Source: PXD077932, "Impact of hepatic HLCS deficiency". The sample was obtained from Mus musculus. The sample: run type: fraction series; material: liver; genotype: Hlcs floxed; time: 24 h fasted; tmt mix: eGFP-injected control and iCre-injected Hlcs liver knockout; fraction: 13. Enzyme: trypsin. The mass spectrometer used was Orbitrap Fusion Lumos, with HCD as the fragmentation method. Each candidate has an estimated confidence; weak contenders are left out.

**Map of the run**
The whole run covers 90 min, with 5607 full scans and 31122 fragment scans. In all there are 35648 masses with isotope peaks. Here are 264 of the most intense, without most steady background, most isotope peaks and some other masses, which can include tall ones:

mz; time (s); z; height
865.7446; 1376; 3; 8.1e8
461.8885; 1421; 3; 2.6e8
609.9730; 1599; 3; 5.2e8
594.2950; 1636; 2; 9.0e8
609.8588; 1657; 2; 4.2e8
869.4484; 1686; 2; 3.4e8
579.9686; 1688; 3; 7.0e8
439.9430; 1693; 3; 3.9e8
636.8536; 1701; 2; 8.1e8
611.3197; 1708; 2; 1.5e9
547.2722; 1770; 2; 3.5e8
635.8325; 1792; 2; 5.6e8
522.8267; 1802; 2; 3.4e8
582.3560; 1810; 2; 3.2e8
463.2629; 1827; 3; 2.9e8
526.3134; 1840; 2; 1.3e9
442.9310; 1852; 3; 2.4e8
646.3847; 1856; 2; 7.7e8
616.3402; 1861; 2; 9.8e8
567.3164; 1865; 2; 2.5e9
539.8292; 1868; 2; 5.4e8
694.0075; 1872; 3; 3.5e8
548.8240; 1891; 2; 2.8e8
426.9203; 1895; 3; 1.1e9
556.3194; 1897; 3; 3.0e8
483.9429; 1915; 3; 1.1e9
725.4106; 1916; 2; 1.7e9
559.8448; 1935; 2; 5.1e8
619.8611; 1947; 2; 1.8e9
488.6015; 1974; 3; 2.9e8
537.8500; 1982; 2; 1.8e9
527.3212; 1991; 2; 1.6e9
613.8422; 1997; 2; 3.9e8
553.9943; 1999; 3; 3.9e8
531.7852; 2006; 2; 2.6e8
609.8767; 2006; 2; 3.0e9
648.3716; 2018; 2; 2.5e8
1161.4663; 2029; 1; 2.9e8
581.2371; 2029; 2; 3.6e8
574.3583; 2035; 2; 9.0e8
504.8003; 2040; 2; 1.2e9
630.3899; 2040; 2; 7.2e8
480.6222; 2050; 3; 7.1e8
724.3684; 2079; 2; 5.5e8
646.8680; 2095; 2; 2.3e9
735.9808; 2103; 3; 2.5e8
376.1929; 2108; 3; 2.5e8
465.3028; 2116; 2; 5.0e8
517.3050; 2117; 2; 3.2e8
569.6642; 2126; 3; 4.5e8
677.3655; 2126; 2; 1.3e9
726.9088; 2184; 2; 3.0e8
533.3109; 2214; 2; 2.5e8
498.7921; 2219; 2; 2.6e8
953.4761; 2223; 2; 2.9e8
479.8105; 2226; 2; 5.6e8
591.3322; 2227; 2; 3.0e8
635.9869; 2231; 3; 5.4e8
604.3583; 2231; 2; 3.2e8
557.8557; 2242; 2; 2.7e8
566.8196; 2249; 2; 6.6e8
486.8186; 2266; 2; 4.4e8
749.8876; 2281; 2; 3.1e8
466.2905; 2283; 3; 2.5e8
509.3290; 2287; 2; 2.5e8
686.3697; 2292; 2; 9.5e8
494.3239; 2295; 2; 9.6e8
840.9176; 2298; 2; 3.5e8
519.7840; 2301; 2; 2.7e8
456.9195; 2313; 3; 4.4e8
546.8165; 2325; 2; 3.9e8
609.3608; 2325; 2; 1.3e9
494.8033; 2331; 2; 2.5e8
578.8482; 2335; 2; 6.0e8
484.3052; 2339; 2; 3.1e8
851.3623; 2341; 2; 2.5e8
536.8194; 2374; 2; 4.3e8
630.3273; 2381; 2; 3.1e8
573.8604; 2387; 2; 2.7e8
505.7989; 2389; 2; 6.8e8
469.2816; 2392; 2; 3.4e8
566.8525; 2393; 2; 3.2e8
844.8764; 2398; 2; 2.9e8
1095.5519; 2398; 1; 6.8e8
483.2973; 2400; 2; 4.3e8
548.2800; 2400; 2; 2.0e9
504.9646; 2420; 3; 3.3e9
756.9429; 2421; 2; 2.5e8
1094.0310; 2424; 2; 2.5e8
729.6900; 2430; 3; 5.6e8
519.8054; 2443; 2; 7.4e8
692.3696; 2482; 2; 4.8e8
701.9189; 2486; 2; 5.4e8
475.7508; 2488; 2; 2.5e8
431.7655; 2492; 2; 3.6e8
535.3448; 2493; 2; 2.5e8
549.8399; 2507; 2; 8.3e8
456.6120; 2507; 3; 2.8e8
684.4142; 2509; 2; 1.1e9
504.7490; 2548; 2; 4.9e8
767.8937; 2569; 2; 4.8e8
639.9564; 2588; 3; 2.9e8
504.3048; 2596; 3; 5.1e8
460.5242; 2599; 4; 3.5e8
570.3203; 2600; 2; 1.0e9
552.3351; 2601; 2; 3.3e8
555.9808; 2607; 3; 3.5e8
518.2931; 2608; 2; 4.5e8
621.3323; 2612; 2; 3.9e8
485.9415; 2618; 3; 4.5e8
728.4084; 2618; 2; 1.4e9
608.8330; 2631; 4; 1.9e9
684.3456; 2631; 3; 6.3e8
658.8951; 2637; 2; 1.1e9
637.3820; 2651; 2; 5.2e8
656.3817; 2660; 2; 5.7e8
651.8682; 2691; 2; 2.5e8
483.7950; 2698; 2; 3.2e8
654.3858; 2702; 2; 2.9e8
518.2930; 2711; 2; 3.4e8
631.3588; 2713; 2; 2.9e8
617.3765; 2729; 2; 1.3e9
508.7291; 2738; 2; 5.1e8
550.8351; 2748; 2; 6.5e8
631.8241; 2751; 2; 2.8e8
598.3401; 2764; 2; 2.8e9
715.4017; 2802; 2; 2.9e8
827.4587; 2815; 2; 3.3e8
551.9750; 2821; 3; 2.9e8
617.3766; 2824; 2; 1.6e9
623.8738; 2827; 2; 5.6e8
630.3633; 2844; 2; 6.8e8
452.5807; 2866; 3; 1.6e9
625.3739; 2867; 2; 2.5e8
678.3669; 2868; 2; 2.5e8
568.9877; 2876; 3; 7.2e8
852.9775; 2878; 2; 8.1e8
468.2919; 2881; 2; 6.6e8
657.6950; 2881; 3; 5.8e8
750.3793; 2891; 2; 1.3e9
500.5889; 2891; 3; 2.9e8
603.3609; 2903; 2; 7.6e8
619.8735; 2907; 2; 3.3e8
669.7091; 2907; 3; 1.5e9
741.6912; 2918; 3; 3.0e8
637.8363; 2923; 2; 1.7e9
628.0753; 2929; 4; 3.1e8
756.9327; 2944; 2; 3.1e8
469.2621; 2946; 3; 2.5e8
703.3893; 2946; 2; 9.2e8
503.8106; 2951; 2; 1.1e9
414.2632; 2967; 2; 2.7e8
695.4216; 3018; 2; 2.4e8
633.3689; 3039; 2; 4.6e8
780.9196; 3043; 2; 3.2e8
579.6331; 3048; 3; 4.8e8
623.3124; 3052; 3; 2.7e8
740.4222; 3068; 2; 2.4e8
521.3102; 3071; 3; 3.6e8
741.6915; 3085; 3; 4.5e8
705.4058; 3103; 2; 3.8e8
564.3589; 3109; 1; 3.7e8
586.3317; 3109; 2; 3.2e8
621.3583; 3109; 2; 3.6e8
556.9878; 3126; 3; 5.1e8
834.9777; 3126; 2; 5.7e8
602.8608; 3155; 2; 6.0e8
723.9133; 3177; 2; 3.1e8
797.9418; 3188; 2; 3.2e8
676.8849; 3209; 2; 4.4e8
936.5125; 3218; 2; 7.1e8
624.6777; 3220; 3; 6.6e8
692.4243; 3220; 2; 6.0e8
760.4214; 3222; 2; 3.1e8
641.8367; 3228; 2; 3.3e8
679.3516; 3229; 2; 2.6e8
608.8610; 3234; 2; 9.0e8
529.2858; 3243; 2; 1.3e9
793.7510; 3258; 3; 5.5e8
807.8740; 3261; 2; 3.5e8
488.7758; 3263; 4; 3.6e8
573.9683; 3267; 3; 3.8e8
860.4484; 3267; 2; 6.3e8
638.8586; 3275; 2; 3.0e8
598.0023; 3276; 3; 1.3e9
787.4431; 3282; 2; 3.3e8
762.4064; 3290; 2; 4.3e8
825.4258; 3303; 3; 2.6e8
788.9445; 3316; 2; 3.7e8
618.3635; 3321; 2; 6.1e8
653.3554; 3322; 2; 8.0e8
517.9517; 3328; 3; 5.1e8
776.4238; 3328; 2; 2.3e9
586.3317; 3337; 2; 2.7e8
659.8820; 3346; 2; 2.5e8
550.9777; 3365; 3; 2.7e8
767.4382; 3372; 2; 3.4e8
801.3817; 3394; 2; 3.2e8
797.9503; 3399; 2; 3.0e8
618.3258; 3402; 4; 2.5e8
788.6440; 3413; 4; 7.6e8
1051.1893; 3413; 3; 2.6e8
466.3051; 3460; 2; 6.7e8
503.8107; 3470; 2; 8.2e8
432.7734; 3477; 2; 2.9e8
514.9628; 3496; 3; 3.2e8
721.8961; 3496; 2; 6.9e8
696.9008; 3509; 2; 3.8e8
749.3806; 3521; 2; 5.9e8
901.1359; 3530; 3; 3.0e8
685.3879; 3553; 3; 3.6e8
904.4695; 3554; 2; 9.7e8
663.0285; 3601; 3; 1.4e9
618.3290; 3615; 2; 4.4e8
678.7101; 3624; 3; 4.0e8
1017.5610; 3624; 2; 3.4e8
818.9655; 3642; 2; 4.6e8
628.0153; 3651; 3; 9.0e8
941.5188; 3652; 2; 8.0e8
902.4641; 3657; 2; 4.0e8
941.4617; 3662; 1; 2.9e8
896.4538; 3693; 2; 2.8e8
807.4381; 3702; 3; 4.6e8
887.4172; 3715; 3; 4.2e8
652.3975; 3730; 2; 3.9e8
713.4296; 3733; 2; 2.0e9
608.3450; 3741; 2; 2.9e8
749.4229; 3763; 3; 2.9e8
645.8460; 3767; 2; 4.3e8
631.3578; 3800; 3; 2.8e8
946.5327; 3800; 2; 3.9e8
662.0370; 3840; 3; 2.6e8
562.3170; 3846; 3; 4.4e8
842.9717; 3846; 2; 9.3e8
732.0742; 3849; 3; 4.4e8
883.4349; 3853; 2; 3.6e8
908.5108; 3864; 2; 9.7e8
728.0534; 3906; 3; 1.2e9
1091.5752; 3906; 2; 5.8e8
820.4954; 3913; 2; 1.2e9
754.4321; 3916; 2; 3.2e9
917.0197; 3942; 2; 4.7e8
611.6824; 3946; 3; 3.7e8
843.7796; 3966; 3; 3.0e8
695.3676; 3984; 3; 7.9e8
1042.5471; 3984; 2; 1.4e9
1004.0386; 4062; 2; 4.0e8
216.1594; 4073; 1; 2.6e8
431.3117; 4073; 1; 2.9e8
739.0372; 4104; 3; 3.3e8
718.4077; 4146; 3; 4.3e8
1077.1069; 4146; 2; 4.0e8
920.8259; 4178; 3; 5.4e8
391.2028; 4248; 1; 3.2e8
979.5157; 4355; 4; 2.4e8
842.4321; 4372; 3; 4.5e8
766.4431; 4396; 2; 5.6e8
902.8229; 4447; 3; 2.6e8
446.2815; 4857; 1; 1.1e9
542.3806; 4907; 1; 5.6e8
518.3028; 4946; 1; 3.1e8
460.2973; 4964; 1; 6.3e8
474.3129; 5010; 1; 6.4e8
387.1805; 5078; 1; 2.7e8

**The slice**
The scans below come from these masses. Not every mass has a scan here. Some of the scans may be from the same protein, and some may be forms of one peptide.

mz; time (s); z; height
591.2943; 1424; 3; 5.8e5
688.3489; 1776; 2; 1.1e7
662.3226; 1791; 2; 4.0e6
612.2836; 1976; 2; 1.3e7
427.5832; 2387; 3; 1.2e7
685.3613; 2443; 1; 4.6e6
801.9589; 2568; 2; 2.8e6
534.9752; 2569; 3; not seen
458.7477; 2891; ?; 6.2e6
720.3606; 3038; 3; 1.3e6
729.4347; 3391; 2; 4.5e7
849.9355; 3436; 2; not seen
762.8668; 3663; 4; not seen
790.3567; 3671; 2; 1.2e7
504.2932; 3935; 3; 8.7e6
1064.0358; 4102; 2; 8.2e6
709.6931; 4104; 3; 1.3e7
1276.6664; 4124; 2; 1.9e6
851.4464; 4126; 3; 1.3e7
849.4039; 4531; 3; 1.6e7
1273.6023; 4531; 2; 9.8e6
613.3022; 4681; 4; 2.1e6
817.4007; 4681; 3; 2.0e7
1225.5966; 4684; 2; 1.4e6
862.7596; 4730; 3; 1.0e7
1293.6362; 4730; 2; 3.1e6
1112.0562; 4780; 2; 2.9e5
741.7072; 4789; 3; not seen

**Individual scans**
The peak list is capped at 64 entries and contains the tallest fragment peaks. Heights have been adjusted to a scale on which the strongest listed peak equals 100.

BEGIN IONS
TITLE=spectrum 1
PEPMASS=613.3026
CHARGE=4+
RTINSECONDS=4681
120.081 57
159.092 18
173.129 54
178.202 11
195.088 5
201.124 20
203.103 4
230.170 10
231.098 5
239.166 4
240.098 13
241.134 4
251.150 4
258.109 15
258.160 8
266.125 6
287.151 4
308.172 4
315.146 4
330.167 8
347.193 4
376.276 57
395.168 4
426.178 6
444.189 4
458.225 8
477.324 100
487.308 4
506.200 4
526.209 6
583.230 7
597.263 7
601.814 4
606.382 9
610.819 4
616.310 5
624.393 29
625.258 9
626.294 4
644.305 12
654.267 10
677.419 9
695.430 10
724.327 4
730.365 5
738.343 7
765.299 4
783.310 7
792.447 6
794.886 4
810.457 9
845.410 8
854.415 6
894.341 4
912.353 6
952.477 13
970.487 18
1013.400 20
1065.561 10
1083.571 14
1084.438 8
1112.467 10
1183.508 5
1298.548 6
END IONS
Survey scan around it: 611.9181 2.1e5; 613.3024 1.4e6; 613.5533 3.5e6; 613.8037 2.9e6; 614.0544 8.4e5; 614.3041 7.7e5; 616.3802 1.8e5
Fragment ions: y1 376.276; y2 477.324; y2++ 239.166; y3 624.393; y4 695.430; y5 810.457; y6 970.487; y7 1083.571; y8++ 610.819; y13++ 854.415; b2 201.124; b3 330.167; b4 458.225; b5 644.305; y3-H2O 606.382; y4-H2O 677.419; y5-H2O 792.447; y6-H2O 952.477; y7-H2O 1065.561; y8-H2O++ 601.814; y11-H2O++ 730.365; y12-H2O++ 794.886; y13-H2O++ 845.410; b5-H2O 626.294; a2 173.129; a5 616.310; internal GH 195.088; internal TE-CO 203.103; internal TE 231.098; internal EQ-H2O 240.098; internal HL 251.150; internal EQ 258.109; internal AGH 266.125; internal QW-CO 287.151; internal GHL 308.172; internal QW 315.146; internal EAGH 395.168; internal EQW-H2O 426.178; internal EQW 444.189; internal HLC(+57.02)D 526.209; imm F 120.081; imm W 159.092; intact tag 230.170
Interpretation: SLEQWVTEEAGHLC(+57.02)DAFTK(+229.16) [confident, 99%]
Protein: Cytochrome P450 2D26 (Cyp2d26, Q8CIM7)

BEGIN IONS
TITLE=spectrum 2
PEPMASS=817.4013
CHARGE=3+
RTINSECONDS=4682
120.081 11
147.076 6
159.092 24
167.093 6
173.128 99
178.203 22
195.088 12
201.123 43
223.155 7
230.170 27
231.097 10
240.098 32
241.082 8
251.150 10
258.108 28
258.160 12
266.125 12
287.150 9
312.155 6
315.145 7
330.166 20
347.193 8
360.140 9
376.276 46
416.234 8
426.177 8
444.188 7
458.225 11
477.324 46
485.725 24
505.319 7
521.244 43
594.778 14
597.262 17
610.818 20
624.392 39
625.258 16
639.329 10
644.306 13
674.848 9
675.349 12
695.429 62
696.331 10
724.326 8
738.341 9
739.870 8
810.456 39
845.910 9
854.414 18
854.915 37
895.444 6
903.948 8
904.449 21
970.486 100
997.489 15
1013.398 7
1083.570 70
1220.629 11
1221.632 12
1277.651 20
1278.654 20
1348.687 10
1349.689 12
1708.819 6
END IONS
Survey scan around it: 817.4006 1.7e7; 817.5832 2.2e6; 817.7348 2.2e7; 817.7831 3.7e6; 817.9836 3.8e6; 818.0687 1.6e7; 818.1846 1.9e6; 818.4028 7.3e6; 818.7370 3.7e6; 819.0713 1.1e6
The same neutral mass as scan 1, at another charge and at about the same time. The peaks in common include scan 1's y2, y3, y4, y5, y6, y7, y8++ and y13++.
Fragment ions: y1 376.276; y2 477.324; y3 624.392; y4 695.429; y5 810.456; y6 970.486; y7 1083.570; y8 1220.629; y8++ 610.818; y9 1277.651; y9++ 639.329; y10 1348.687; y10++ 674.848; y13++ 854.414; y14++ 903.948; b2 201.123; b3 330.166; b4 458.225; b5 644.306; b3-H2O 312.155; a2 173.128; internal GH-CO 167.093; internal GH 195.088; internal HL-CO 223.155; internal TE 231.097; internal EQ-H2O 240.098; internal HL 251.150; internal EQ 258.108; internal AGH 266.125; internal QW-CO 287.150; internal QW 315.145; internal TEE 360.140; internal EQW-H2O 426.177; internal EQW 444.188; imm F 120.081; imm W 159.092; intact tag 230.170; y10++ isotope 675.349; y8 isotope 1221.632; y9 isotope 1278.654; y10 isotope 1349.689
Interpretation: SLEQWVTEEAGHLC(+57.02)DAFTK(+229.16) [confident, 99%]
Protein: Cytochrome P450 2D26 (Cyp2d26, Q8CIM7)

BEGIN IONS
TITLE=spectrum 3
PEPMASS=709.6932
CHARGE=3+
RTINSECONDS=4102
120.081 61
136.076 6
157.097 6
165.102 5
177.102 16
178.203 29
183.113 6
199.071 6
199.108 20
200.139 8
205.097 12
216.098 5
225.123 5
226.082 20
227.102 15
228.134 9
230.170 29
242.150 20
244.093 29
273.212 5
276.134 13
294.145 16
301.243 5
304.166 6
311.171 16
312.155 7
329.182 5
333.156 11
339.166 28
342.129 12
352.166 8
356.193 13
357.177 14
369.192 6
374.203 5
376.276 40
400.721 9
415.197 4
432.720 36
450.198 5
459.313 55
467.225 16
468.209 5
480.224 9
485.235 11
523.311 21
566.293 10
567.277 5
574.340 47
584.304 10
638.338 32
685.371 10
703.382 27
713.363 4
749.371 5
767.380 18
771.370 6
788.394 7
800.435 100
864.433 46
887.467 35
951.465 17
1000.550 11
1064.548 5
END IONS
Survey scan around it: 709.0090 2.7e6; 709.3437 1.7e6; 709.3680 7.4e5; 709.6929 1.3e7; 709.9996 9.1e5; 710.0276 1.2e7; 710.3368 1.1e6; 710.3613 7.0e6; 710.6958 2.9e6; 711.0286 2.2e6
Fragment ions: y1 376.276; y2 523.311; y3 638.338; y4 767.380; y5 864.433; y5++ 432.720; y6 951.465; y7 1064.548; b2 244.093; b3 357.177; b4 485.235; b5 584.304; b7 788.394; y2-CH4SO 459.313; y3-CH4SO 574.340; y4-CH4SO 703.382; y4-H2O 749.371; y5-CH4SO 800.435; y5-CH4SO++ 400.721; y6-CH4SO 887.467; y7-CH4SO 1000.550; b2-H2O 226.082; b3-H2O 339.166; b4-H2O 467.225; b4-NH3 468.209; b5-H2O 566.293; b5-NH3 567.277; b6-H2O 713.363; b7-NH3 771.370; a2 216.098; a3 329.182; internal FG-CO 177.102; internal PE-CO 199.108; internal NL-CO 200.139; internal FG 205.097; internal PE 227.102; internal NL 228.134; internal LQ 242.150; internal FQ 276.134; internal VFG 304.166; internal GFQ 333.156; internal PED 342.129; internal FGF 352.166; internal NLQ 356.193; internal FGFQ 480.224; imm F 120.081; intact tag 230.170
Interpretation: ENLQVFGFQLSPEDM(+15.99)K(+229.16) [confident, 99%]
Protein: Aldo-keto reductase family 1 member C13 (Akr1c13, Q8VC28)

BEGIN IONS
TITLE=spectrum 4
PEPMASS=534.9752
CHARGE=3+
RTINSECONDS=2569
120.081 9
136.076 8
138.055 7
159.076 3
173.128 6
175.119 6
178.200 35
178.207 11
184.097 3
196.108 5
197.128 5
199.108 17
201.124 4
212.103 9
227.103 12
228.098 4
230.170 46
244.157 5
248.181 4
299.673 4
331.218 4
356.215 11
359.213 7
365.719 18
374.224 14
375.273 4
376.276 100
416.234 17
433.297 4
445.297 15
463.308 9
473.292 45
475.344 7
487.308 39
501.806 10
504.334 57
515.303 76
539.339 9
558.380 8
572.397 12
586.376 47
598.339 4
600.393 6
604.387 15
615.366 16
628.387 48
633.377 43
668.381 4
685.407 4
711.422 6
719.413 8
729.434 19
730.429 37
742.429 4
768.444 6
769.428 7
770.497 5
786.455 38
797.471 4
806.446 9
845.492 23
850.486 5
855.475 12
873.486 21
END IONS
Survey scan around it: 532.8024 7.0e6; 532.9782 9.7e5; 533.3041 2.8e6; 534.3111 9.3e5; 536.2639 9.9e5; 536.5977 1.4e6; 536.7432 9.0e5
Fragment ions: y1 376.276; y2 504.334; y3 633.377; y4 730.429; y4++ 365.719; b1 359.213; b2 416.234; b3 515.303; b4 628.387; b5 729.434; b6 786.455; b7 873.486; y2-NH3++ 244.157; y3-H2O 615.366; b5-H2O 711.422; b6-H2O 768.444; b7-H2O 855.475; a1 331.218; a3 487.308; a4 600.393; a7 845.492; internal TG 159.076; internal PE-CO 199.108; internal PE 227.103; intact tag 230.170
Interpretation: (+229.16)-EGVLTGSPEQK(+229.16) [confident, 99%]
Protein: Stalled ribosome sensor GCN1 (Gcn1, E9PVA8)

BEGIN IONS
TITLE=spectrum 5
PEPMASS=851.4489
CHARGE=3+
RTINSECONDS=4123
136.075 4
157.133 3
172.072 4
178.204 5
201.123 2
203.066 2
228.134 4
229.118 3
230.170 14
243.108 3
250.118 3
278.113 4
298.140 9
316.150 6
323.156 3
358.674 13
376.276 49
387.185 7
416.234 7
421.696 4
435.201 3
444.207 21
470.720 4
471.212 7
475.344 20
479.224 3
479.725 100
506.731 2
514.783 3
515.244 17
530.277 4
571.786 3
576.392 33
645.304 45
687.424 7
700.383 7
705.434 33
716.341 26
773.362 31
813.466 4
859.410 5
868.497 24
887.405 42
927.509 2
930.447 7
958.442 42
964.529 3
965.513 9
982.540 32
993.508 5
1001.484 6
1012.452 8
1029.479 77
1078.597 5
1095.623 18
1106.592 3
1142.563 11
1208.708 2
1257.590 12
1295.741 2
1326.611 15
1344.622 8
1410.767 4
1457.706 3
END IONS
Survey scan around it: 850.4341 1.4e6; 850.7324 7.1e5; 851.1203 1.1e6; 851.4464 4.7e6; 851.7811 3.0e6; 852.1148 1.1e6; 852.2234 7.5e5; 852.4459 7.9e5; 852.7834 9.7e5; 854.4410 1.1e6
Fragment ions: y1 376.276; y2 475.344; y3 576.392; y4 705.434; y5 868.497; y6 982.540; y7 1095.623; y8 1208.708; y9 1295.741; y10 1410.767; b2 416.234; b3 530.277; b4 645.304; b5 716.341; b6 773.362; b7 887.405; b8 958.442; b9 1029.479; b10 1142.563; b11 1257.590; b12 1344.622; b13 1457.706; y4-H2O 687.424; y6-H2O 964.529; y6-NH3 965.513; y7-NH3 1078.597; b9-NH3 1012.452; b12-H2O 1326.611; a7 859.410; a8 930.447; a9 1001.484; internal GN 172.072; internal SL 201.123; internal DS 203.066; internal LN 228.134; internal ID 229.118; internal AGN 243.108; internal NY-CO 250.118; internal NY 278.113; internal IDS-H2O 298.140; internal IDS 316.150; internal AIDS 387.185; imm Y 136.075; intact tag 230.170
Interpretation: (+229.16)-ADNDAGNAAIDSLLNYETVK(+229.16) [confident, 99%]
Protein: Iron-sulfur clusters transporter ABCB7, mitochondrial (Abcb7, Q61102)

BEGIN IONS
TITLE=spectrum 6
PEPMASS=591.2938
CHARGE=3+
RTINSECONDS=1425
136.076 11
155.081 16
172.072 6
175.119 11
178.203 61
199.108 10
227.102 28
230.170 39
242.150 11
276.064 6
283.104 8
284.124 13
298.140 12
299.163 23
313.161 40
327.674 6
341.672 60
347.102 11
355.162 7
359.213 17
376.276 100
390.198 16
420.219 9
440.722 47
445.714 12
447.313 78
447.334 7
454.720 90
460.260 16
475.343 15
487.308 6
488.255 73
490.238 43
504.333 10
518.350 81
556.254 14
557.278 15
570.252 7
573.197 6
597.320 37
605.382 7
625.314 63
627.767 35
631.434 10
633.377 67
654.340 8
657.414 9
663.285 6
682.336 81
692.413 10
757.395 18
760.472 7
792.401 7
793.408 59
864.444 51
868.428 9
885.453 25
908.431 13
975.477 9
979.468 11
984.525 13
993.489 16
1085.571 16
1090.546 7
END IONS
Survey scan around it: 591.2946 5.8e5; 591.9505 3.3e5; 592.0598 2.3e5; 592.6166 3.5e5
Fragment ions: y1 376.276; y2 447.313; y3 518.350; y4 633.377; y5 793.408; y6 864.444; y7 993.489; y8 1090.546; b1 359.213; b2 488.255; b3 625.314; b3++ 313.161; b4 682.336; b4++ 341.672; b5++ 390.198; b6 908.431; b6++ 454.720; b7 979.468; b7++ 490.238; b8++ 570.252; b9++ 627.767; b10++ 663.285; y7-H2O 975.477; b6-H2O++ 445.714; a2 460.260; a3 597.320; a4 654.340; internal GP 155.081; internal PE-CO 199.108; internal PE 227.102; internal C(+57.02)D 276.064; internal GPE 284.124; internal PEA 298.140; internal AC(+57.02)D 347.102; internal GPEA 355.162; internal PEAC(+57.02)D 573.197; intact tag 230.170
Interpretation: (+229.16)-EEHGPEAC(+57.02)DAAK(+229.16) [confident, 99%]
Protein: T-box transcription factor TBX3 (Tbx3, P70324)

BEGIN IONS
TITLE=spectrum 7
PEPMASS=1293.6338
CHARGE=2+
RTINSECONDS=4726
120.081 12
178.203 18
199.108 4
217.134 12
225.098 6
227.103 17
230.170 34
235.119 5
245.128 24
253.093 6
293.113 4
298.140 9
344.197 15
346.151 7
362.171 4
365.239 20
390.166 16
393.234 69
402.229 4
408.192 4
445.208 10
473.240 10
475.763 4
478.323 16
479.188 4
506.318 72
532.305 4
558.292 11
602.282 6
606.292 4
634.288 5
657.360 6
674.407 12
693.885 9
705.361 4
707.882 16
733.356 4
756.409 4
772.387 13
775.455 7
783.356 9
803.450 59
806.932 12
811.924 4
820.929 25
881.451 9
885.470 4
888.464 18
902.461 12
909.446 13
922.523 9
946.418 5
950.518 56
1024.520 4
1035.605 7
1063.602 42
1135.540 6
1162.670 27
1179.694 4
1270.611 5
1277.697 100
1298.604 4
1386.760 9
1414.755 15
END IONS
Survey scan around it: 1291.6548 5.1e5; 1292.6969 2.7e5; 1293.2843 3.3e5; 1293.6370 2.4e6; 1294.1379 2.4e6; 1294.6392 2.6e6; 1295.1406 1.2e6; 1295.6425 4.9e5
Fragment ions: y6 783.356; y7 946.418; b1 393.234; b2 506.318; b4 674.407; b5 803.450; b6 950.518; b7 1063.602; b8 1162.670; b9 1277.697; b10 1414.755; b10++ 707.882; b11++ 756.409; b12++ 820.929; b13++ 902.461; b15++ 1024.520; y2-H2O 293.113; b12-H2O++ 811.924; a1 365.239; a2 478.323; a5 775.455; a6 922.523; a7 1035.605; a10 1386.760; internal PE-CO 199.108; internal PF-CO 217.134; internal DH-CO 225.098; internal PE 227.103; internal HP 235.119; internal PF 245.128; internal DH 253.093; internal PAE 298.140; internal PFV 344.197; internal PEY 390.166; internal YPF 408.192; internal PAEF 445.208; internal PFVE 473.240; internal DHPE 479.188; internal PAEFL 558.292; internal PFVEE 602.282; internal PEYPF 634.288; internal PAEFLV 657.360; internal PEYPFV 733.356; imm F 120.081; intact tag 230.170
Interpretation: (+229.16)-YLPAEFLVDHPEYPFVEEY [confident, 99%]
Protein: Aldo-keto reductase family 1 member C13 (Akr1c13, Q8VC28)

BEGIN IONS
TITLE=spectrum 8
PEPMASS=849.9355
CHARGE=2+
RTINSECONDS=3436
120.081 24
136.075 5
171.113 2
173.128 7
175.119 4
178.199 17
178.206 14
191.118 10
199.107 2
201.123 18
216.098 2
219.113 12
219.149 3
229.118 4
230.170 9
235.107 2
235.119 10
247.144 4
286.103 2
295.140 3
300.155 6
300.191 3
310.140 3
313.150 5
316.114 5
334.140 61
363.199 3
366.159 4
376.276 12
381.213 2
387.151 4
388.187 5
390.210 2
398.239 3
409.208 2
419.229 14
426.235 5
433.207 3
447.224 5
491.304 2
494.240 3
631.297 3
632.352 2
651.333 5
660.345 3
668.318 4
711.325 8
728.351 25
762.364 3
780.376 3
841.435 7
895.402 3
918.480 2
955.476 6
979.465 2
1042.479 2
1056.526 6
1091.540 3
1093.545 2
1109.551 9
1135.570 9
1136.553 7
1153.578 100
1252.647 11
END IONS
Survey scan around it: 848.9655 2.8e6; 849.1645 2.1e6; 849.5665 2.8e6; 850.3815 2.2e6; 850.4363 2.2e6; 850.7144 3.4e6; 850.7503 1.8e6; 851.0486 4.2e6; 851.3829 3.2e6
Fragment ions: y1 175.119; y3 363.199; y4 494.240; y5 631.297; y6 728.351; y7 841.435; y8 955.476; y9 1056.526; y10 1153.578; y11 1252.647; b2 219.113; b3 334.140; b4 447.224; y6-NH3 711.325; y10-H2O 1135.570; y10-NH3 1136.553; a2 191.118; a4 419.229; internal PT-CO 171.113; internal PT 199.107; internal DI-CO 201.123; internal TN 216.098; internal DI 229.118; internal PH 235.119; internal PTN-H2O 295.140; internal ADI 300.155; internal PTN 313.150; internal PHM 366.159; internal PTNL 426.235; internal PTNLPH 660.345; imm F 120.081
Interpretation: FADIVPTNLPHMTSR [confident, 99%]
Protein: Cytochrome P450 2D26 (Cyp2d26, Q8CIM7)

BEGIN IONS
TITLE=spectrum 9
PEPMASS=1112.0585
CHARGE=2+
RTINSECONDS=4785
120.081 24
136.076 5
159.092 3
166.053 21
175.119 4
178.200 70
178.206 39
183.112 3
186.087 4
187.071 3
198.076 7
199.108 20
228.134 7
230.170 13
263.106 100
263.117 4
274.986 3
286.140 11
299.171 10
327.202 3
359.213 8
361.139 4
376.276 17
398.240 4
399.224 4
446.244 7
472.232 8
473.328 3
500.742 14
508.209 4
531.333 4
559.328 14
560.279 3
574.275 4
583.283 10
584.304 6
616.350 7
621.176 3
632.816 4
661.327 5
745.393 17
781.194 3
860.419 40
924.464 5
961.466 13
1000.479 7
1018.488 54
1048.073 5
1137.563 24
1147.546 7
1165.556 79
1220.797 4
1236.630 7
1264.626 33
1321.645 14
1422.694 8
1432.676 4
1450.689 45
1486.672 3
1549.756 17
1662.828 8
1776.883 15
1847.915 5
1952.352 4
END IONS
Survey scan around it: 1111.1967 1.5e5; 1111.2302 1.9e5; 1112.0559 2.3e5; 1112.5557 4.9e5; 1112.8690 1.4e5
Fragment ions: y1 166.053; y2 263.106; b1 359.213; b2 446.244; b3 559.328; b4 616.350; b5 745.393; b6 860.419; b7 961.466; b8 1018.488; b9 1165.556; b10 1264.626; b11 1321.645; b12 1450.689; b13 1549.756; b14 1662.828; b15 1776.883; b16 1847.915; y2-CH4SO 199.108; b8-H2O 1000.479; b9-H2O 1147.546; b12-H2O 1432.676; a3 531.333; a9 1137.563; a10 1236.630; a12 1422.694; internal NA 186.087; internal GE 187.071; internal LN 228.134; internal VGE 286.140; internal LNA 299.171; internal VLN 327.202; internal VLNA 398.240; internal GEVL 399.224; imm F 120.081; intact tag 230.170
Interpretation: (+229.16)-ESLGEDTGFVGEVLNAIPM(+15.99) [likely, 75%]; else (+229.16)-ESLGEDTGFVGEVLNAIP(+15.99)M [unlikely, 20%]
Protein: Cytochrome P450 2D26 (Cyp2d26, Q8CIM7)

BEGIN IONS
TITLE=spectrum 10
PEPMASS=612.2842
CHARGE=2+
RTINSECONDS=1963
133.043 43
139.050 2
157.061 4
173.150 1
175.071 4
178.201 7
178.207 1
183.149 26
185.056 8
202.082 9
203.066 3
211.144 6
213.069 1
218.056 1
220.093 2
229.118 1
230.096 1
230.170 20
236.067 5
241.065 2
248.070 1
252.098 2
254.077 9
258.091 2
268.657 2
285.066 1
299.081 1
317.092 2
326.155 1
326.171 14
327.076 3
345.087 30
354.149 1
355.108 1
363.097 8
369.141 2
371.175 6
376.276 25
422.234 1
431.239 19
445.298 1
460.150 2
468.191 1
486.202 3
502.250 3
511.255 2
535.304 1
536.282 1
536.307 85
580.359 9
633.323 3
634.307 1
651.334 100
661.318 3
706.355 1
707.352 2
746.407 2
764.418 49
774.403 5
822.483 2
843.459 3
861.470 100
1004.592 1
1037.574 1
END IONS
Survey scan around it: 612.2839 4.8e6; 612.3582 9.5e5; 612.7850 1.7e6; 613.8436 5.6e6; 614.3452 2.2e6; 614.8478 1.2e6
Fragment ions: y1 376.276; y2 536.307; y3 651.334; y4 764.418; y5 861.470; y5++ 431.239; y6++ 511.255; b2 203.066; b3 363.097; b4 460.150; y3-H2O 633.323; y3-NH3 634.307; y4-H2O 746.407; y5-H2O 843.459; y5-H2O++ 422.234; y6-H2O++ 502.250; b2-H2O 185.056; b3-H2O 345.087; a2 175.071; internal PL-CO 183.149; internal PL 211.144; internal LD 229.118; internal C(+57.02)P-CO 230.096; internal SC(+57.02) 248.070; internal C(+57.02)P 258.091; internal PLD 326.171; internal C(+57.02)PL 371.175; internal C(+57.02)PLD 486.202; imm C(cam) 133.043; intact tag 230.170
Interpretation: DSC(+57.02)PLDC(+57.02)K(+229.16) [confident, 99%]
Protein: Serine/arginine-rich splicing factor 3 (Srsf3, P84104)

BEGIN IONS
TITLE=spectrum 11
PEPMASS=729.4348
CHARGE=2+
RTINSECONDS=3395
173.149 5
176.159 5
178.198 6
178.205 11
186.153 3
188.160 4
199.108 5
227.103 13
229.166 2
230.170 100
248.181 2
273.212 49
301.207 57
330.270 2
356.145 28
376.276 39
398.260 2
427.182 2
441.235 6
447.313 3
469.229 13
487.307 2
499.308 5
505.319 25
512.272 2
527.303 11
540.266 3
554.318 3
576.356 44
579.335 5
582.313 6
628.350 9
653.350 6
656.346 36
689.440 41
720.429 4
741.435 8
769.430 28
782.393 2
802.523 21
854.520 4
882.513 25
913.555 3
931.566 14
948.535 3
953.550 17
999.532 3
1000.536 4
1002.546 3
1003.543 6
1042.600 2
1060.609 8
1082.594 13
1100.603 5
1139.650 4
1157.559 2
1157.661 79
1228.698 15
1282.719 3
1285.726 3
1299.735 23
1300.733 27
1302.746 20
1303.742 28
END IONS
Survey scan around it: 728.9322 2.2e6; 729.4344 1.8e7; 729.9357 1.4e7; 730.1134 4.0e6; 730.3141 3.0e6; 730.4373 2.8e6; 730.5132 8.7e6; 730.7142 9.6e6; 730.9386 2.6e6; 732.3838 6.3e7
Fragment ions: y1 376.276; y2 505.319; y3 576.356; y4 689.440; y5 802.523; y6 931.566; y7 1060.609; y8 1157.661; y8++ 579.335; b1 301.207; b2 398.260; b3 527.303; b4 656.346; b5 769.430; b6 882.513; b7 953.550; b8 1082.594; y2-H2O 487.307; y6-H2O 913.555; y7-H2O 1042.600; y8-H2O 1139.650; a1 273.212; a3 499.308; a4 628.350; a5 741.435; a6 854.520; p-H2O++ 720.429; internal PE-CO 199.108; internal PE 227.103; internal PEE 356.145; internal PEEI 469.229; internal PEEIL 582.313; internal PEEILA 653.350; intact tag 230.170
Interpretation: (+229.16)-APEEILAEK(+229.16) [confident, 99%]
Protein: Carboxylesterase 1D (Ces1d, Q8VCT4) (or a close relative)

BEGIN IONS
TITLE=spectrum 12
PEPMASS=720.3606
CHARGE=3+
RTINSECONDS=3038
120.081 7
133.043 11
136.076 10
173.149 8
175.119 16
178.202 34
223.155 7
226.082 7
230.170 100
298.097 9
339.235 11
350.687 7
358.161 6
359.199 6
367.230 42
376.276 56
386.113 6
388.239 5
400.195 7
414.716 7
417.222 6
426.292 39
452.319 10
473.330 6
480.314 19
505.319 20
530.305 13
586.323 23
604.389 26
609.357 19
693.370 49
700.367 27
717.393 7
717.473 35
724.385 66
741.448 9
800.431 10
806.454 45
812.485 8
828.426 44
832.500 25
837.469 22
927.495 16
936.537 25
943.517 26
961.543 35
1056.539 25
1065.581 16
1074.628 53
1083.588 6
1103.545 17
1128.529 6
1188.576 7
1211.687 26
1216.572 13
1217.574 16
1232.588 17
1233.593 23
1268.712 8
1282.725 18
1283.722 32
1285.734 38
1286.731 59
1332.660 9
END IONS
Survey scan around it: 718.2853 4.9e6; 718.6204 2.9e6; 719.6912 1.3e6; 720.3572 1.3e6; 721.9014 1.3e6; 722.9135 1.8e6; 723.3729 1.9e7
Fragment ions: y1 175.119; y3 417.222; y4 530.305; y5 693.370; y6 806.454; y7 943.517; y8 1103.545; y9 1232.588; b2 426.292; b3 586.323; b4 700.367; b5 828.426; b6 927.495; b7 1056.539; b8 1216.572; y3-NH3 400.195; a5 800.431; a8 1188.576; imm C(cam) 133.043; imm Y 136.076; intact tag 230.170; b8 isotope 1217.574; y9 isotope 1233.593
Interpretation: (+229.16)-PVC(+57.02)NQVEC(+57.02)HLYLNQR [confident, 99%]
Protein: Aldo-keto reductase family 1 member C13 (Akr1c13, Q8VC28)

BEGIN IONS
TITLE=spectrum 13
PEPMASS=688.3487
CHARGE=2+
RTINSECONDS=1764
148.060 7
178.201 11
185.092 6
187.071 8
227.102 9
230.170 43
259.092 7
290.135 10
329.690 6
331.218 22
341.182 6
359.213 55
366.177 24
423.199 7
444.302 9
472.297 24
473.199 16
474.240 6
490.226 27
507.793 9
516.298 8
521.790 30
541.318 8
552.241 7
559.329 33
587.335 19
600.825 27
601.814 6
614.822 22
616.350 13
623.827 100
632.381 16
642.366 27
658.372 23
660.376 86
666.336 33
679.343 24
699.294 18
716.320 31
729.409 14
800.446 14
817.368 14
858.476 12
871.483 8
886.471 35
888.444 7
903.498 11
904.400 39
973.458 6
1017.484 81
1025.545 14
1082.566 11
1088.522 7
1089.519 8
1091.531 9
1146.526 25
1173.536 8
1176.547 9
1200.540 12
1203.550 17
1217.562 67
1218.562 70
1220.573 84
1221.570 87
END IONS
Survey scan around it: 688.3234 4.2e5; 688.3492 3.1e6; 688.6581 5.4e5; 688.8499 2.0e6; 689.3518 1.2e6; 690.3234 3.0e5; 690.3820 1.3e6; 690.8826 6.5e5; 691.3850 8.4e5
Fragment ions: y1 148.060; y4 490.226; y6 716.320; y7 817.368; y8 904.400; y9 1017.484; b1 359.213; b2 472.297; b3 559.329; b4 660.376; b6 886.471; b7++ 521.790; b9++ 614.822; y2-H2O 259.092; y4-NH3 473.199; y6-NH3 699.294; b3-H2O 541.318; b4-H2O 642.366; b7-NH3 1025.545; b8-NH3 1082.566; a1 331.218; a2 444.302; a4 632.381; a6 858.476; p-H2O++ 679.343; internal GE 187.071; internal PE 227.102; intact tag 230.170
Interpretation: (+229.16)-ELSTPERGEE [confident, 99%]
Protein: Testis-expressed protein 264 homolog (Tex264, E9Q137)

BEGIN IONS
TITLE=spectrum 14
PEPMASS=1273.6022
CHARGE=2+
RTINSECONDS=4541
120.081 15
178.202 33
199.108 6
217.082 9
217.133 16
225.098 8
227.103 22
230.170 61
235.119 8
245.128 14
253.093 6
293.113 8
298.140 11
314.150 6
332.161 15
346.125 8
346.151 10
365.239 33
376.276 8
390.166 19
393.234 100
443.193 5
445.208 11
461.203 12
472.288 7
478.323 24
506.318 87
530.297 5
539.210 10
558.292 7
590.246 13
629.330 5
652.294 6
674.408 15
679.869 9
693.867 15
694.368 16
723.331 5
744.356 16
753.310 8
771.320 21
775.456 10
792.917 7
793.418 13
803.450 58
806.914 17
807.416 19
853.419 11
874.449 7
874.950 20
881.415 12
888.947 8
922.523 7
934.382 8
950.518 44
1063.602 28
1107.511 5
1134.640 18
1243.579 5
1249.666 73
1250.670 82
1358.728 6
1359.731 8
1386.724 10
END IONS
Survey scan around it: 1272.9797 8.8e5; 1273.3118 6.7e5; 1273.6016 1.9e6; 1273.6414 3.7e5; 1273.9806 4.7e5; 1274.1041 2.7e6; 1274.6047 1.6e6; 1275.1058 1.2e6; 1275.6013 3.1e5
Fragment ions: y6 771.320; y7 934.382; b1 393.234; b2 506.318; b4 674.408; b5 803.450; b6 950.518; b7 1063.602; b8 1134.640; b9 1249.666; b10 1386.724; b10++ 693.867; b12++ 806.914; y2-H2O 293.113; y6-H2O 753.310; a1 365.239; a2 478.323; a5 775.456; a6 922.523; a10 1358.728; internal PE-CO 199.108; internal SE 217.082; internal PF-CO 217.133; internal DH-CO 225.098; internal PE 227.103; internal HP 235.119; internal PF 245.128; internal DH 253.093; internal PAE 298.140; internal PFS-H2O 314.150; internal PFS 332.161; internal SEE 346.125; internal PEY 390.166; internal PAEF 445.208; internal PFSE 461.203; internal PAEFL 558.292; internal PFSEE 590.246; internal PAEFLA 629.330; imm F 120.081; intact tag 230.170; b10++ isotope 694.368; b12++ isotope 807.416; b9 isotope 1250.670; a10 isotope 1359.731
Interpretation: (+229.16)-YLPAEFLADHPEYPFSEEY [confident, 99%]
Protein: a variant or close relative of Aldo-keto reductase family 1 member C13 (Akr1c13, Q8VC28)

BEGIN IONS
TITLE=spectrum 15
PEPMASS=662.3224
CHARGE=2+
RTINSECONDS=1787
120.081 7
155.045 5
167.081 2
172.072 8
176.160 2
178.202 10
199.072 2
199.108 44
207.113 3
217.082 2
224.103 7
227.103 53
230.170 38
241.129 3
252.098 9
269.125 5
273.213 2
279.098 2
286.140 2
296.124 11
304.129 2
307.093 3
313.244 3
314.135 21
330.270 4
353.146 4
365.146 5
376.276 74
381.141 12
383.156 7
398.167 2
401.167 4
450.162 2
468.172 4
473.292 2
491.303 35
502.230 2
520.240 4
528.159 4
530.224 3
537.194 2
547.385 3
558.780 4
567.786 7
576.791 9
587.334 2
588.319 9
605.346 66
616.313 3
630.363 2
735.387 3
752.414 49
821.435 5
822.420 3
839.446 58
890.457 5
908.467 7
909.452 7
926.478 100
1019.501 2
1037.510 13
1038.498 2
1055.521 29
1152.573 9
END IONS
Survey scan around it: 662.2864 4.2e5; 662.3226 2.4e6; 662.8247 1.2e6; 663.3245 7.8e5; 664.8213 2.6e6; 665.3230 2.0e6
Fragment ions: y1 376.276; y2 491.303; y3 605.346; y4 752.414; y5 839.446; y6 926.478; y7 1055.521; y8 1152.573; y8++ 576.791; b2 172.072; b3 269.125; b4 398.167; y2-H2O 473.292; y3-H2O 587.334; y3-NH3 588.319; y4-NH3 735.387; y5-H2O 821.435; y5-NH3 822.420; y6-H2O 908.467; y6-NH3 909.452; y7-H2O 1037.510; y7-NH3 1038.498; y8-H2O++ 567.786; b2-NH3 155.045; b3-NH3 252.098; b4-NH3 381.141; b5-NH3 468.172; a3 241.129; internal ES-H2O 199.072; internal PE-CO 199.108; internal ES 217.082; internal PE 227.103; internal PES-H2O 296.124; internal PES 314.135; internal PESS 401.167; imm F 120.081; intact tag 230.170
Interpretation: GNPESSFNDK(+229.16) [confident, 99%]
Protein: Cytochrome P450 2D26 (Cyp2d26, Q8CIM7)

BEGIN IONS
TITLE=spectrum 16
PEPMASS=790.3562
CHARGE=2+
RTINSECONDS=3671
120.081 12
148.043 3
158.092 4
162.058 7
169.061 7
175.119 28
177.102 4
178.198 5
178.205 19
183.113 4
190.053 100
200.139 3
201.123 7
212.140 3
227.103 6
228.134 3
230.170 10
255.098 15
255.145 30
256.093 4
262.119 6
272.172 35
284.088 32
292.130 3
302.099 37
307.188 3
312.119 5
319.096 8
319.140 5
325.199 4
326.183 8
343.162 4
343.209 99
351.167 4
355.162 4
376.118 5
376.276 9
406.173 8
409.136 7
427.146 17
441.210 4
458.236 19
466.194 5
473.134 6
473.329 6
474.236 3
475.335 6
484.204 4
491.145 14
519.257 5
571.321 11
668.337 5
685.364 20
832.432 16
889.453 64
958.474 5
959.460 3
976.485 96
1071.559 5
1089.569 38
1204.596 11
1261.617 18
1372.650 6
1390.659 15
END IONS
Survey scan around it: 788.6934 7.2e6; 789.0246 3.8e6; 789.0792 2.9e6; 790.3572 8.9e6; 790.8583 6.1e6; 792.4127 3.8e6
Fragment ions: y1 175.119; y2 272.172; y3 343.209; y4 458.236; y5 571.321; y6 685.364; y7 832.432; y8 889.453; y9 976.485; y10 1089.569; y11 1204.596; y12 1261.617; y13 1390.659; b1 190.053; b2 319.096; b3 376.118; b4 491.145; y1-NH3 158.092; y2-NH3 255.145; y3-H2O 325.199; y3-NH3 326.183; y4-NH3 441.210; y6-NH3 668.337; y9-H2O 958.474; y9-NH3 959.460; y10-H2O 1071.559; y13-H2O 1372.650; b2-CH4SO 255.098; b3-CH4SO 312.119; b4-CH4SO 427.146; b4-H2O 473.134; a1 162.058; internal LS-H2O 183.113; internal NI-CO 200.139; internal LS 201.123; internal NI 228.134; internal FN 262.119; internal EGD-H2O 284.088; internal SGF 292.130; internal EGD 302.099; internal GFN 319.140; internal NID 343.162; internal SGFN 406.173; imm F 120.081
Interpretation: (+42.01)-M(+15.99)EGDLSGFNIDAPR [confident, 99%]
Protein: Sideroflexin-2 (Sfxn2, Q925N2)

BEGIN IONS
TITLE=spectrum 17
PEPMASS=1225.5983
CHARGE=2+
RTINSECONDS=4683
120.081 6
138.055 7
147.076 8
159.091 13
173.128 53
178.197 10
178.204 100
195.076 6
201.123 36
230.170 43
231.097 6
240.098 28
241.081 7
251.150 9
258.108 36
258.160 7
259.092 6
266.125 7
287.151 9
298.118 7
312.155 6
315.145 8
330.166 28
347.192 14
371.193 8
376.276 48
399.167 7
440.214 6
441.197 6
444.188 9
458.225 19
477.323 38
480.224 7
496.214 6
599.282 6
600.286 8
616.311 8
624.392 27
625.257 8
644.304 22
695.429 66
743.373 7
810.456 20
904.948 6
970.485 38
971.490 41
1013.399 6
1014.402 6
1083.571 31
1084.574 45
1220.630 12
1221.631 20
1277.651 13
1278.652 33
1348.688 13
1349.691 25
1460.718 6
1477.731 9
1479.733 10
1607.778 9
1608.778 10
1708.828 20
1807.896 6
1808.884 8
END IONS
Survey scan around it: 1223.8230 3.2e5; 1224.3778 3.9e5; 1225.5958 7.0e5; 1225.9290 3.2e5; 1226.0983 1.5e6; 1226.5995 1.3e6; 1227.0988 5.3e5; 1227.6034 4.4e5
Same neutral mass as scan 2, at another charge and at about the same time. The peaks in common include scan 2's y3, y4, y5, y6, y7, y8, y9 and y10.
Fragment ions: y1 376.276; y2 477.323; y3 624.392; y4 695.429; y5 810.456; y6 970.485; y7 1083.571; y8 1220.630; y9 1277.651; y10 1348.688; y11 1477.731; b2 201.123; b3 330.166; b4 458.225; b5 644.304; b6 743.373; b3-H2O 312.155; b4-H2O 440.214; b4-NH3 441.197; a2 173.128; a5 616.311; internal TE 231.097; internal EQ-H2O 240.098; internal EE-H2O 241.081; internal HL 251.150; internal EQ 258.108; internal EE 259.092; internal AGH 266.125; internal QW-CO 287.151; internal QW 315.145; internal LEQ 371.193; internal EQW 444.188; imm F 120.081; imm W 159.091; intact tag 230.170; y6 isotope 971.490
Interpretation: SLEQWVTEEAGHLC(+57.02)DAFTK(+229.16) [confident, 99%]
Protein: Cytochrome P450 2D26 (Cyp2d26, Q8CIM7)

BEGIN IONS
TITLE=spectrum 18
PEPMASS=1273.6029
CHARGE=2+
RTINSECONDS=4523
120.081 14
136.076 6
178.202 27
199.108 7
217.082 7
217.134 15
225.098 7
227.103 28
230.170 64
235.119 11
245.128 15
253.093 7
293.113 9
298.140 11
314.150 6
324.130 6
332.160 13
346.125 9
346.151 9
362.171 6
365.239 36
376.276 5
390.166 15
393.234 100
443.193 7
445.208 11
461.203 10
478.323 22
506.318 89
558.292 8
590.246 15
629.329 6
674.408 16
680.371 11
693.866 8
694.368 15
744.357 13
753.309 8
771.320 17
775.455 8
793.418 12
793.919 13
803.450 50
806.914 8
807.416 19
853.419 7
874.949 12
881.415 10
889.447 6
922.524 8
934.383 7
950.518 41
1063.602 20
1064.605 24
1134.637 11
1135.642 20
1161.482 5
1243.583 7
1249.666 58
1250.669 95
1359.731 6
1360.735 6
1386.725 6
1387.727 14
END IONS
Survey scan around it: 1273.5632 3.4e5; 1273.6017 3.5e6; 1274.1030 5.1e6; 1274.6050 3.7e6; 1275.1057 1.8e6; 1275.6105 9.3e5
The same precursor as scan 14 and at about the same time. The peaks in common include that scan's b7, b8, b9, b10, b10++, b12++, y6 and y7.
Fragment ions: y6 771.320; y7 934.383; b1 393.234; b2 506.318; b4 674.408; b5 803.450; b6 950.518; b7 1063.602; b8 1134.637; b9 1249.666; b10 1386.725; b10++ 693.866; b12++ 806.914; y2-H2O 293.113; y6-H2O 753.309; a1 365.239; a2 478.323; a5 775.455; a6 922.524; internal PE-CO 199.108; internal SE 217.082; internal PF-CO 217.134; internal DH-CO 225.098; internal PE 227.103; internal HP 235.119; internal PF 245.128; internal DH 253.093; internal PAE 298.140; internal PFS-H2O 314.150; internal ADH 324.130; internal PFS 332.160; internal SEE 346.125; internal PEY 390.166; internal PAEF 445.208; internal PFSE 461.203; internal PAEFL 558.292; internal PFSEE 590.246; internal PAEFLA 629.329; imm F 120.081; imm Y 136.076; intact tag 230.170; b7 isotope 1064.605
Interpretation: (+229.16)-YLPAEFLADHPEYPFSEEY [confident, 99%]
Protein: a variant or close relative of Aldo-keto reductase family 1 member C13 (Akr1c13, Q8VC28)

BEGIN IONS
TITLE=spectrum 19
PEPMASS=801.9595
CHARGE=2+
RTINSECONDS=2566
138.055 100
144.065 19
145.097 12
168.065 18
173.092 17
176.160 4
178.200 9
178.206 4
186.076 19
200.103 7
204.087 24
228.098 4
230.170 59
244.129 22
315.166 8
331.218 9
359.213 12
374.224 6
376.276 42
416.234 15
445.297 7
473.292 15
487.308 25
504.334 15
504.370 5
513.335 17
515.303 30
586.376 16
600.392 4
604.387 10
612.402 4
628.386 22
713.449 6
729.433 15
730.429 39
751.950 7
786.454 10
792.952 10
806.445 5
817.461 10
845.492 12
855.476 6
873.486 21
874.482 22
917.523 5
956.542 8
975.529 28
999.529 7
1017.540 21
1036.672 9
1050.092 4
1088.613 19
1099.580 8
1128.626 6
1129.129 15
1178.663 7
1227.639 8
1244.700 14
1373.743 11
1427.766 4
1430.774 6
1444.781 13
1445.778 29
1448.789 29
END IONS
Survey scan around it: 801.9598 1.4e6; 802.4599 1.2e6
The same neutral mass as scan 4, at another charge and at about the same time. Shared peaks include scan 4's b3, b4, b5, b6, b7, y1, y2 and y4.
Fragment ions: y1 376.276; y2 504.334; y4 730.429; y5 817.461; y6 874.482; y7 975.529; y8 1088.613; y10 1244.700; b1 359.213; b2 416.234; b3 515.303; b4 628.386; b5 729.433; b6 786.454; b7 873.486; b9 1099.580; b10 1227.639; b7-H2O 855.476; a1 331.218; a3 487.308; a4 600.392; a7 845.492; p-H2O++ 792.952; intact tag 230.170
Interpretation: (+229.16)-EGVLTGSPEQK(+229.16) [confident, 99%]
Protein: Stalled ribosome sensor GCN1 (Gcn1, E9PVA8)

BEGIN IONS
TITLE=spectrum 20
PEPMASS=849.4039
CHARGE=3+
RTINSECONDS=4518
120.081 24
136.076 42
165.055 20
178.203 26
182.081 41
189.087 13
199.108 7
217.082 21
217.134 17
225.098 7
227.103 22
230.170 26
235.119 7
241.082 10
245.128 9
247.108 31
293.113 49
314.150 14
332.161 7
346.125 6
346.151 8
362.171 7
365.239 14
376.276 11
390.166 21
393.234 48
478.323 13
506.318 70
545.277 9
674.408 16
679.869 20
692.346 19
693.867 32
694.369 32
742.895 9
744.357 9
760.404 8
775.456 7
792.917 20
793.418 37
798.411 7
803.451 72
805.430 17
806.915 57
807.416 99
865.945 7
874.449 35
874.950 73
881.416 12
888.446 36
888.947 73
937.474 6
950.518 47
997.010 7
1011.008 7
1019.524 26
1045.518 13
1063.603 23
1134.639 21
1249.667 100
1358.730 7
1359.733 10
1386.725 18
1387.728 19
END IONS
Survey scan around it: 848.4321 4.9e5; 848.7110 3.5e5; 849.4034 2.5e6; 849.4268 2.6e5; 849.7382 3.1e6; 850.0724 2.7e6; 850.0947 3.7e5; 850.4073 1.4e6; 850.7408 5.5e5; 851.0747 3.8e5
Same neutral mass as scan 14, in a different charge state and at about the same time. Shared peaks include that scan's b5, b6, b7, b8, b9, b10, b10++ and b12++.
Fragment ions: y1 182.081; b1 393.234; b2 506.318; b4 674.408; b5 803.451; b6 950.518; b7 1063.603; b8 1134.639; b9 1249.667; b10 1386.725; b10++ 693.867; b12++ 806.915; b13++ 888.446; y2-H2O 293.113; a1 365.239; a2 478.323; a5 775.456; a10 1358.730; internal SE-CO 189.087; internal PE-CO 199.108; internal SE 217.082; internal PF-CO 217.134; internal PE 227.103; internal HP 235.119; internal PF 245.128; internal PFS-H2O 314.150; internal PFS 332.161; internal SEE 346.125; internal PEY 390.166; imm F 120.081; imm Y 136.076; intact tag 230.170; b10++ isotope 694.369; b12++ isotope 807.416; b13++ isotope 888.947; a10 isotope 1359.733; b10 isotope 1387.728
Interpretation: (+229.16)-YLPAEFLADHPEYPFSEEY [confident, 99%]
Protein: a variant or close relative of Aldo-keto reductase family 1 member C13 (Akr1c13, Q8VC28)

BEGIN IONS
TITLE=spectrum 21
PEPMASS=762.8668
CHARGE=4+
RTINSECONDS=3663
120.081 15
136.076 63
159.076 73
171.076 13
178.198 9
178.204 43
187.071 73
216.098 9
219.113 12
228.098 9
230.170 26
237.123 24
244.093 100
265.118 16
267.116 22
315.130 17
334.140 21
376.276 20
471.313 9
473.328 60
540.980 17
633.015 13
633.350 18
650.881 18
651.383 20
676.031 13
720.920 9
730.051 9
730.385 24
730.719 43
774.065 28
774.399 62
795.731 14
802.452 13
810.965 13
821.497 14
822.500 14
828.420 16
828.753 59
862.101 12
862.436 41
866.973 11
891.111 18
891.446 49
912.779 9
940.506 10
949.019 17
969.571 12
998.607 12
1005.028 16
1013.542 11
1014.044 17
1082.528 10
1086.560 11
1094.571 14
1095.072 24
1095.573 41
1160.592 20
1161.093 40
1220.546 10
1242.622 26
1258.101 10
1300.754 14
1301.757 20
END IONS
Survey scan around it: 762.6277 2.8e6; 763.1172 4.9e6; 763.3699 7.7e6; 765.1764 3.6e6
Fragment ions: y1 376.276; y2 473.328; b2 187.071; b3 244.093; b4 315.130; y10-CH4SO 1300.754; a2 159.076; a3 216.098; imm F 120.081; imm Y 136.076; intact tag 230.170; y10-CH4SO isotope 1301.757
Interpretation: DAGASTYMYEFEYRPSFVSAM(+15.99)RPK(+229.16) [unlikely, 30%]; else DAGASTYM(+15.99)YEFEYRPSFVSAMRPK(+229.16) [unlikely, 15%]
Protein: Carboxylesterase 1D (Ces1d, Q8VCT4), if the peptide is right

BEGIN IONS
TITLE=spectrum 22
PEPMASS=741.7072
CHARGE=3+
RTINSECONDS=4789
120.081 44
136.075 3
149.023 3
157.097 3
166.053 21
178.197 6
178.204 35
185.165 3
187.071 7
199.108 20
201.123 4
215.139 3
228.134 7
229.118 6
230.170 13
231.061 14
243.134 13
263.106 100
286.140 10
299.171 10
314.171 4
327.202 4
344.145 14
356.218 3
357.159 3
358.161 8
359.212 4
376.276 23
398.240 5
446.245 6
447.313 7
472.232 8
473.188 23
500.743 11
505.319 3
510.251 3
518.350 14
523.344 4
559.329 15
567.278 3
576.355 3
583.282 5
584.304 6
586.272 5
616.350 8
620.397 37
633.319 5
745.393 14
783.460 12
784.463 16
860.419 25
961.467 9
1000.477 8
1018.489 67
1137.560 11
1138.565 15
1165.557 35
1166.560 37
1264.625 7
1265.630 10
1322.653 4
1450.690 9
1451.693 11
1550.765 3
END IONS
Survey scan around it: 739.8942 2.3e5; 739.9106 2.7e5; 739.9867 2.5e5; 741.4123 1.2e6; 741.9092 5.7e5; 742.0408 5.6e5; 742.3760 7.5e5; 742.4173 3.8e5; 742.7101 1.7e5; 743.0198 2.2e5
Fragment ions: y1 166.053; y2 263.106; b1 359.212; b2 446.245; b3 559.329; b4 616.350; b5 745.393; b6 860.419; b7 961.467; b8 1018.489; b9 1165.557; b10 1264.625; b12 1450.690; y2-CH4SO 199.108; b8-H2O 1000.477; a9 1137.560; internal VG 157.097; internal GE 187.071; internal SL 201.123; internal LN 228.134; internal EV 229.118; internal VGE 286.140; internal LNA 299.171; internal VLN 327.202; internal VLNA 398.240; imm F 120.081; intact tag 230.170; a9 isotope 1138.565; b9 isotope 1166.560; b10 isotope 1265.630; b12 isotope 1451.693
Interpretation: (+229.16)-ESLGEDTGFVGEVLNAIPM(+15.99) [confident, 98%]
Protein: Cytochrome P450 2D26 (Cyp2d26, Q8CIM7)

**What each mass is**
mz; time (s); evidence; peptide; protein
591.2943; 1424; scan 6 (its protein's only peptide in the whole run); (+229.16)-EEHGPEAC(+57.02)DAAK(+229.16); Tbx3 (rests on one peptide)
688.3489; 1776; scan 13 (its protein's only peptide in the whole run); (+229.16)-ELSTPERGEE; Tex264 (rests on one peptide)
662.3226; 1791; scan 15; GNPESSFNDK(+229.16); Cyp2d26
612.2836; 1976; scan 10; DSC(+57.02)PLDC(+57.02)K(+229.16); Srsf3
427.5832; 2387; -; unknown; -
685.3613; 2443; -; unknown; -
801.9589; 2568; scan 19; (+229.16)-EGVLTGSPEQK(+229.16); Gcn1
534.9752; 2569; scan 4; (+229.16)-EGVLTGSPEQK(+229.16); Gcn1
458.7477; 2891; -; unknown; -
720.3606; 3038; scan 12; (+229.16)-PVC(+57.02)NQVEC(+57.02)HLYLNQR; Akr1c13
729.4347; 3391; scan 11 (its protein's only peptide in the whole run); (+229.16)-APEEILAEK(+229.16); Ces1d (or a close relative) (rests on one peptide)
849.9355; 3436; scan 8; FADIVPTNLPHMTSR; Cyp2d26
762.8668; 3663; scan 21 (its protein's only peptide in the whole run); DAGASTYMYEFEYRPSFVSAM(+15.99)RPK(+229.16) (only a guess); Ces1d, if the peptide is right (rests on one peptide)
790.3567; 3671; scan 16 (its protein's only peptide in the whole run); (+42.01)-M(+15.99)EGDLSGFNIDAPR; Sfxn2 (rests on one peptide)
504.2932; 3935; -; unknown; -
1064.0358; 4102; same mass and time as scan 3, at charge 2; ENLQVFGFQLSPEDM(+15.99)K(+229.16); Akr1c13
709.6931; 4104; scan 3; ENLQVFGFQLSPEDM(+15.99)K(+229.16); Akr1c13
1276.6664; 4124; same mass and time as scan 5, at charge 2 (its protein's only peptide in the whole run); (+229.16)-ADNDAGNAAIDSLLNYETVK(+229.16); Abcb7 (rests on one peptide)
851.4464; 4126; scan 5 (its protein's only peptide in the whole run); (+229.16)-ADNDAGNAAIDSLLNYETVK(+229.16); Abcb7 (rests on one peptide)
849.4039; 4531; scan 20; (+229.16)-YLPAEFLADHPEYPFSEEY; a variant or close relative of Akr1c13
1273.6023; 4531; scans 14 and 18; (+229.16)-YLPAEFLADHPEYPFSEEY; a variant or close relative of Akr1c13
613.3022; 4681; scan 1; SLEQWVTEEAGHLC(+57.02)DAFTK(+229.16); Cyp2d26
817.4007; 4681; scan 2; SLEQWVTEEAGHLC(+57.02)DAFTK(+229.16); Cyp2d26
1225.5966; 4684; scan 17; SLEQWVTEEAGHLC(+57.02)DAFTK(+229.16); Cyp2d26
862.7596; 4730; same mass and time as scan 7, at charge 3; (+229.16)-YLPAEFLVDHPEYPFVEEY; Akr1c13
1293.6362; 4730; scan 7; (+229.16)-YLPAEFLVDHPEYPFVEEY; Akr1c13
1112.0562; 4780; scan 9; (+229.16)-ESLGEDTGFVGEVLNAIPM(+15.99) (site uncertain); Cyp2d26
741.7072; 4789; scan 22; (+229.16)-ESLGEDTGFVGEVLNAIPM(+15.99); Cyp2d26

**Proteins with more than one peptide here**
- Scans 1, 2, 8, 9, 15, 17 and 22: 4 peptides of Cytochrome P450 2D26 (Cyp2d26, Q8CIM7). These scans cover residues 151-169, 214-232, 287-296 and 369-383 of its 500 residues.
- Scans 3, 7, 12, 14, 18 and 20: 4 peptides of Aldo-keto reductase family 1 member C13 (Akr1c13, Q8VC28) or of its close relatives.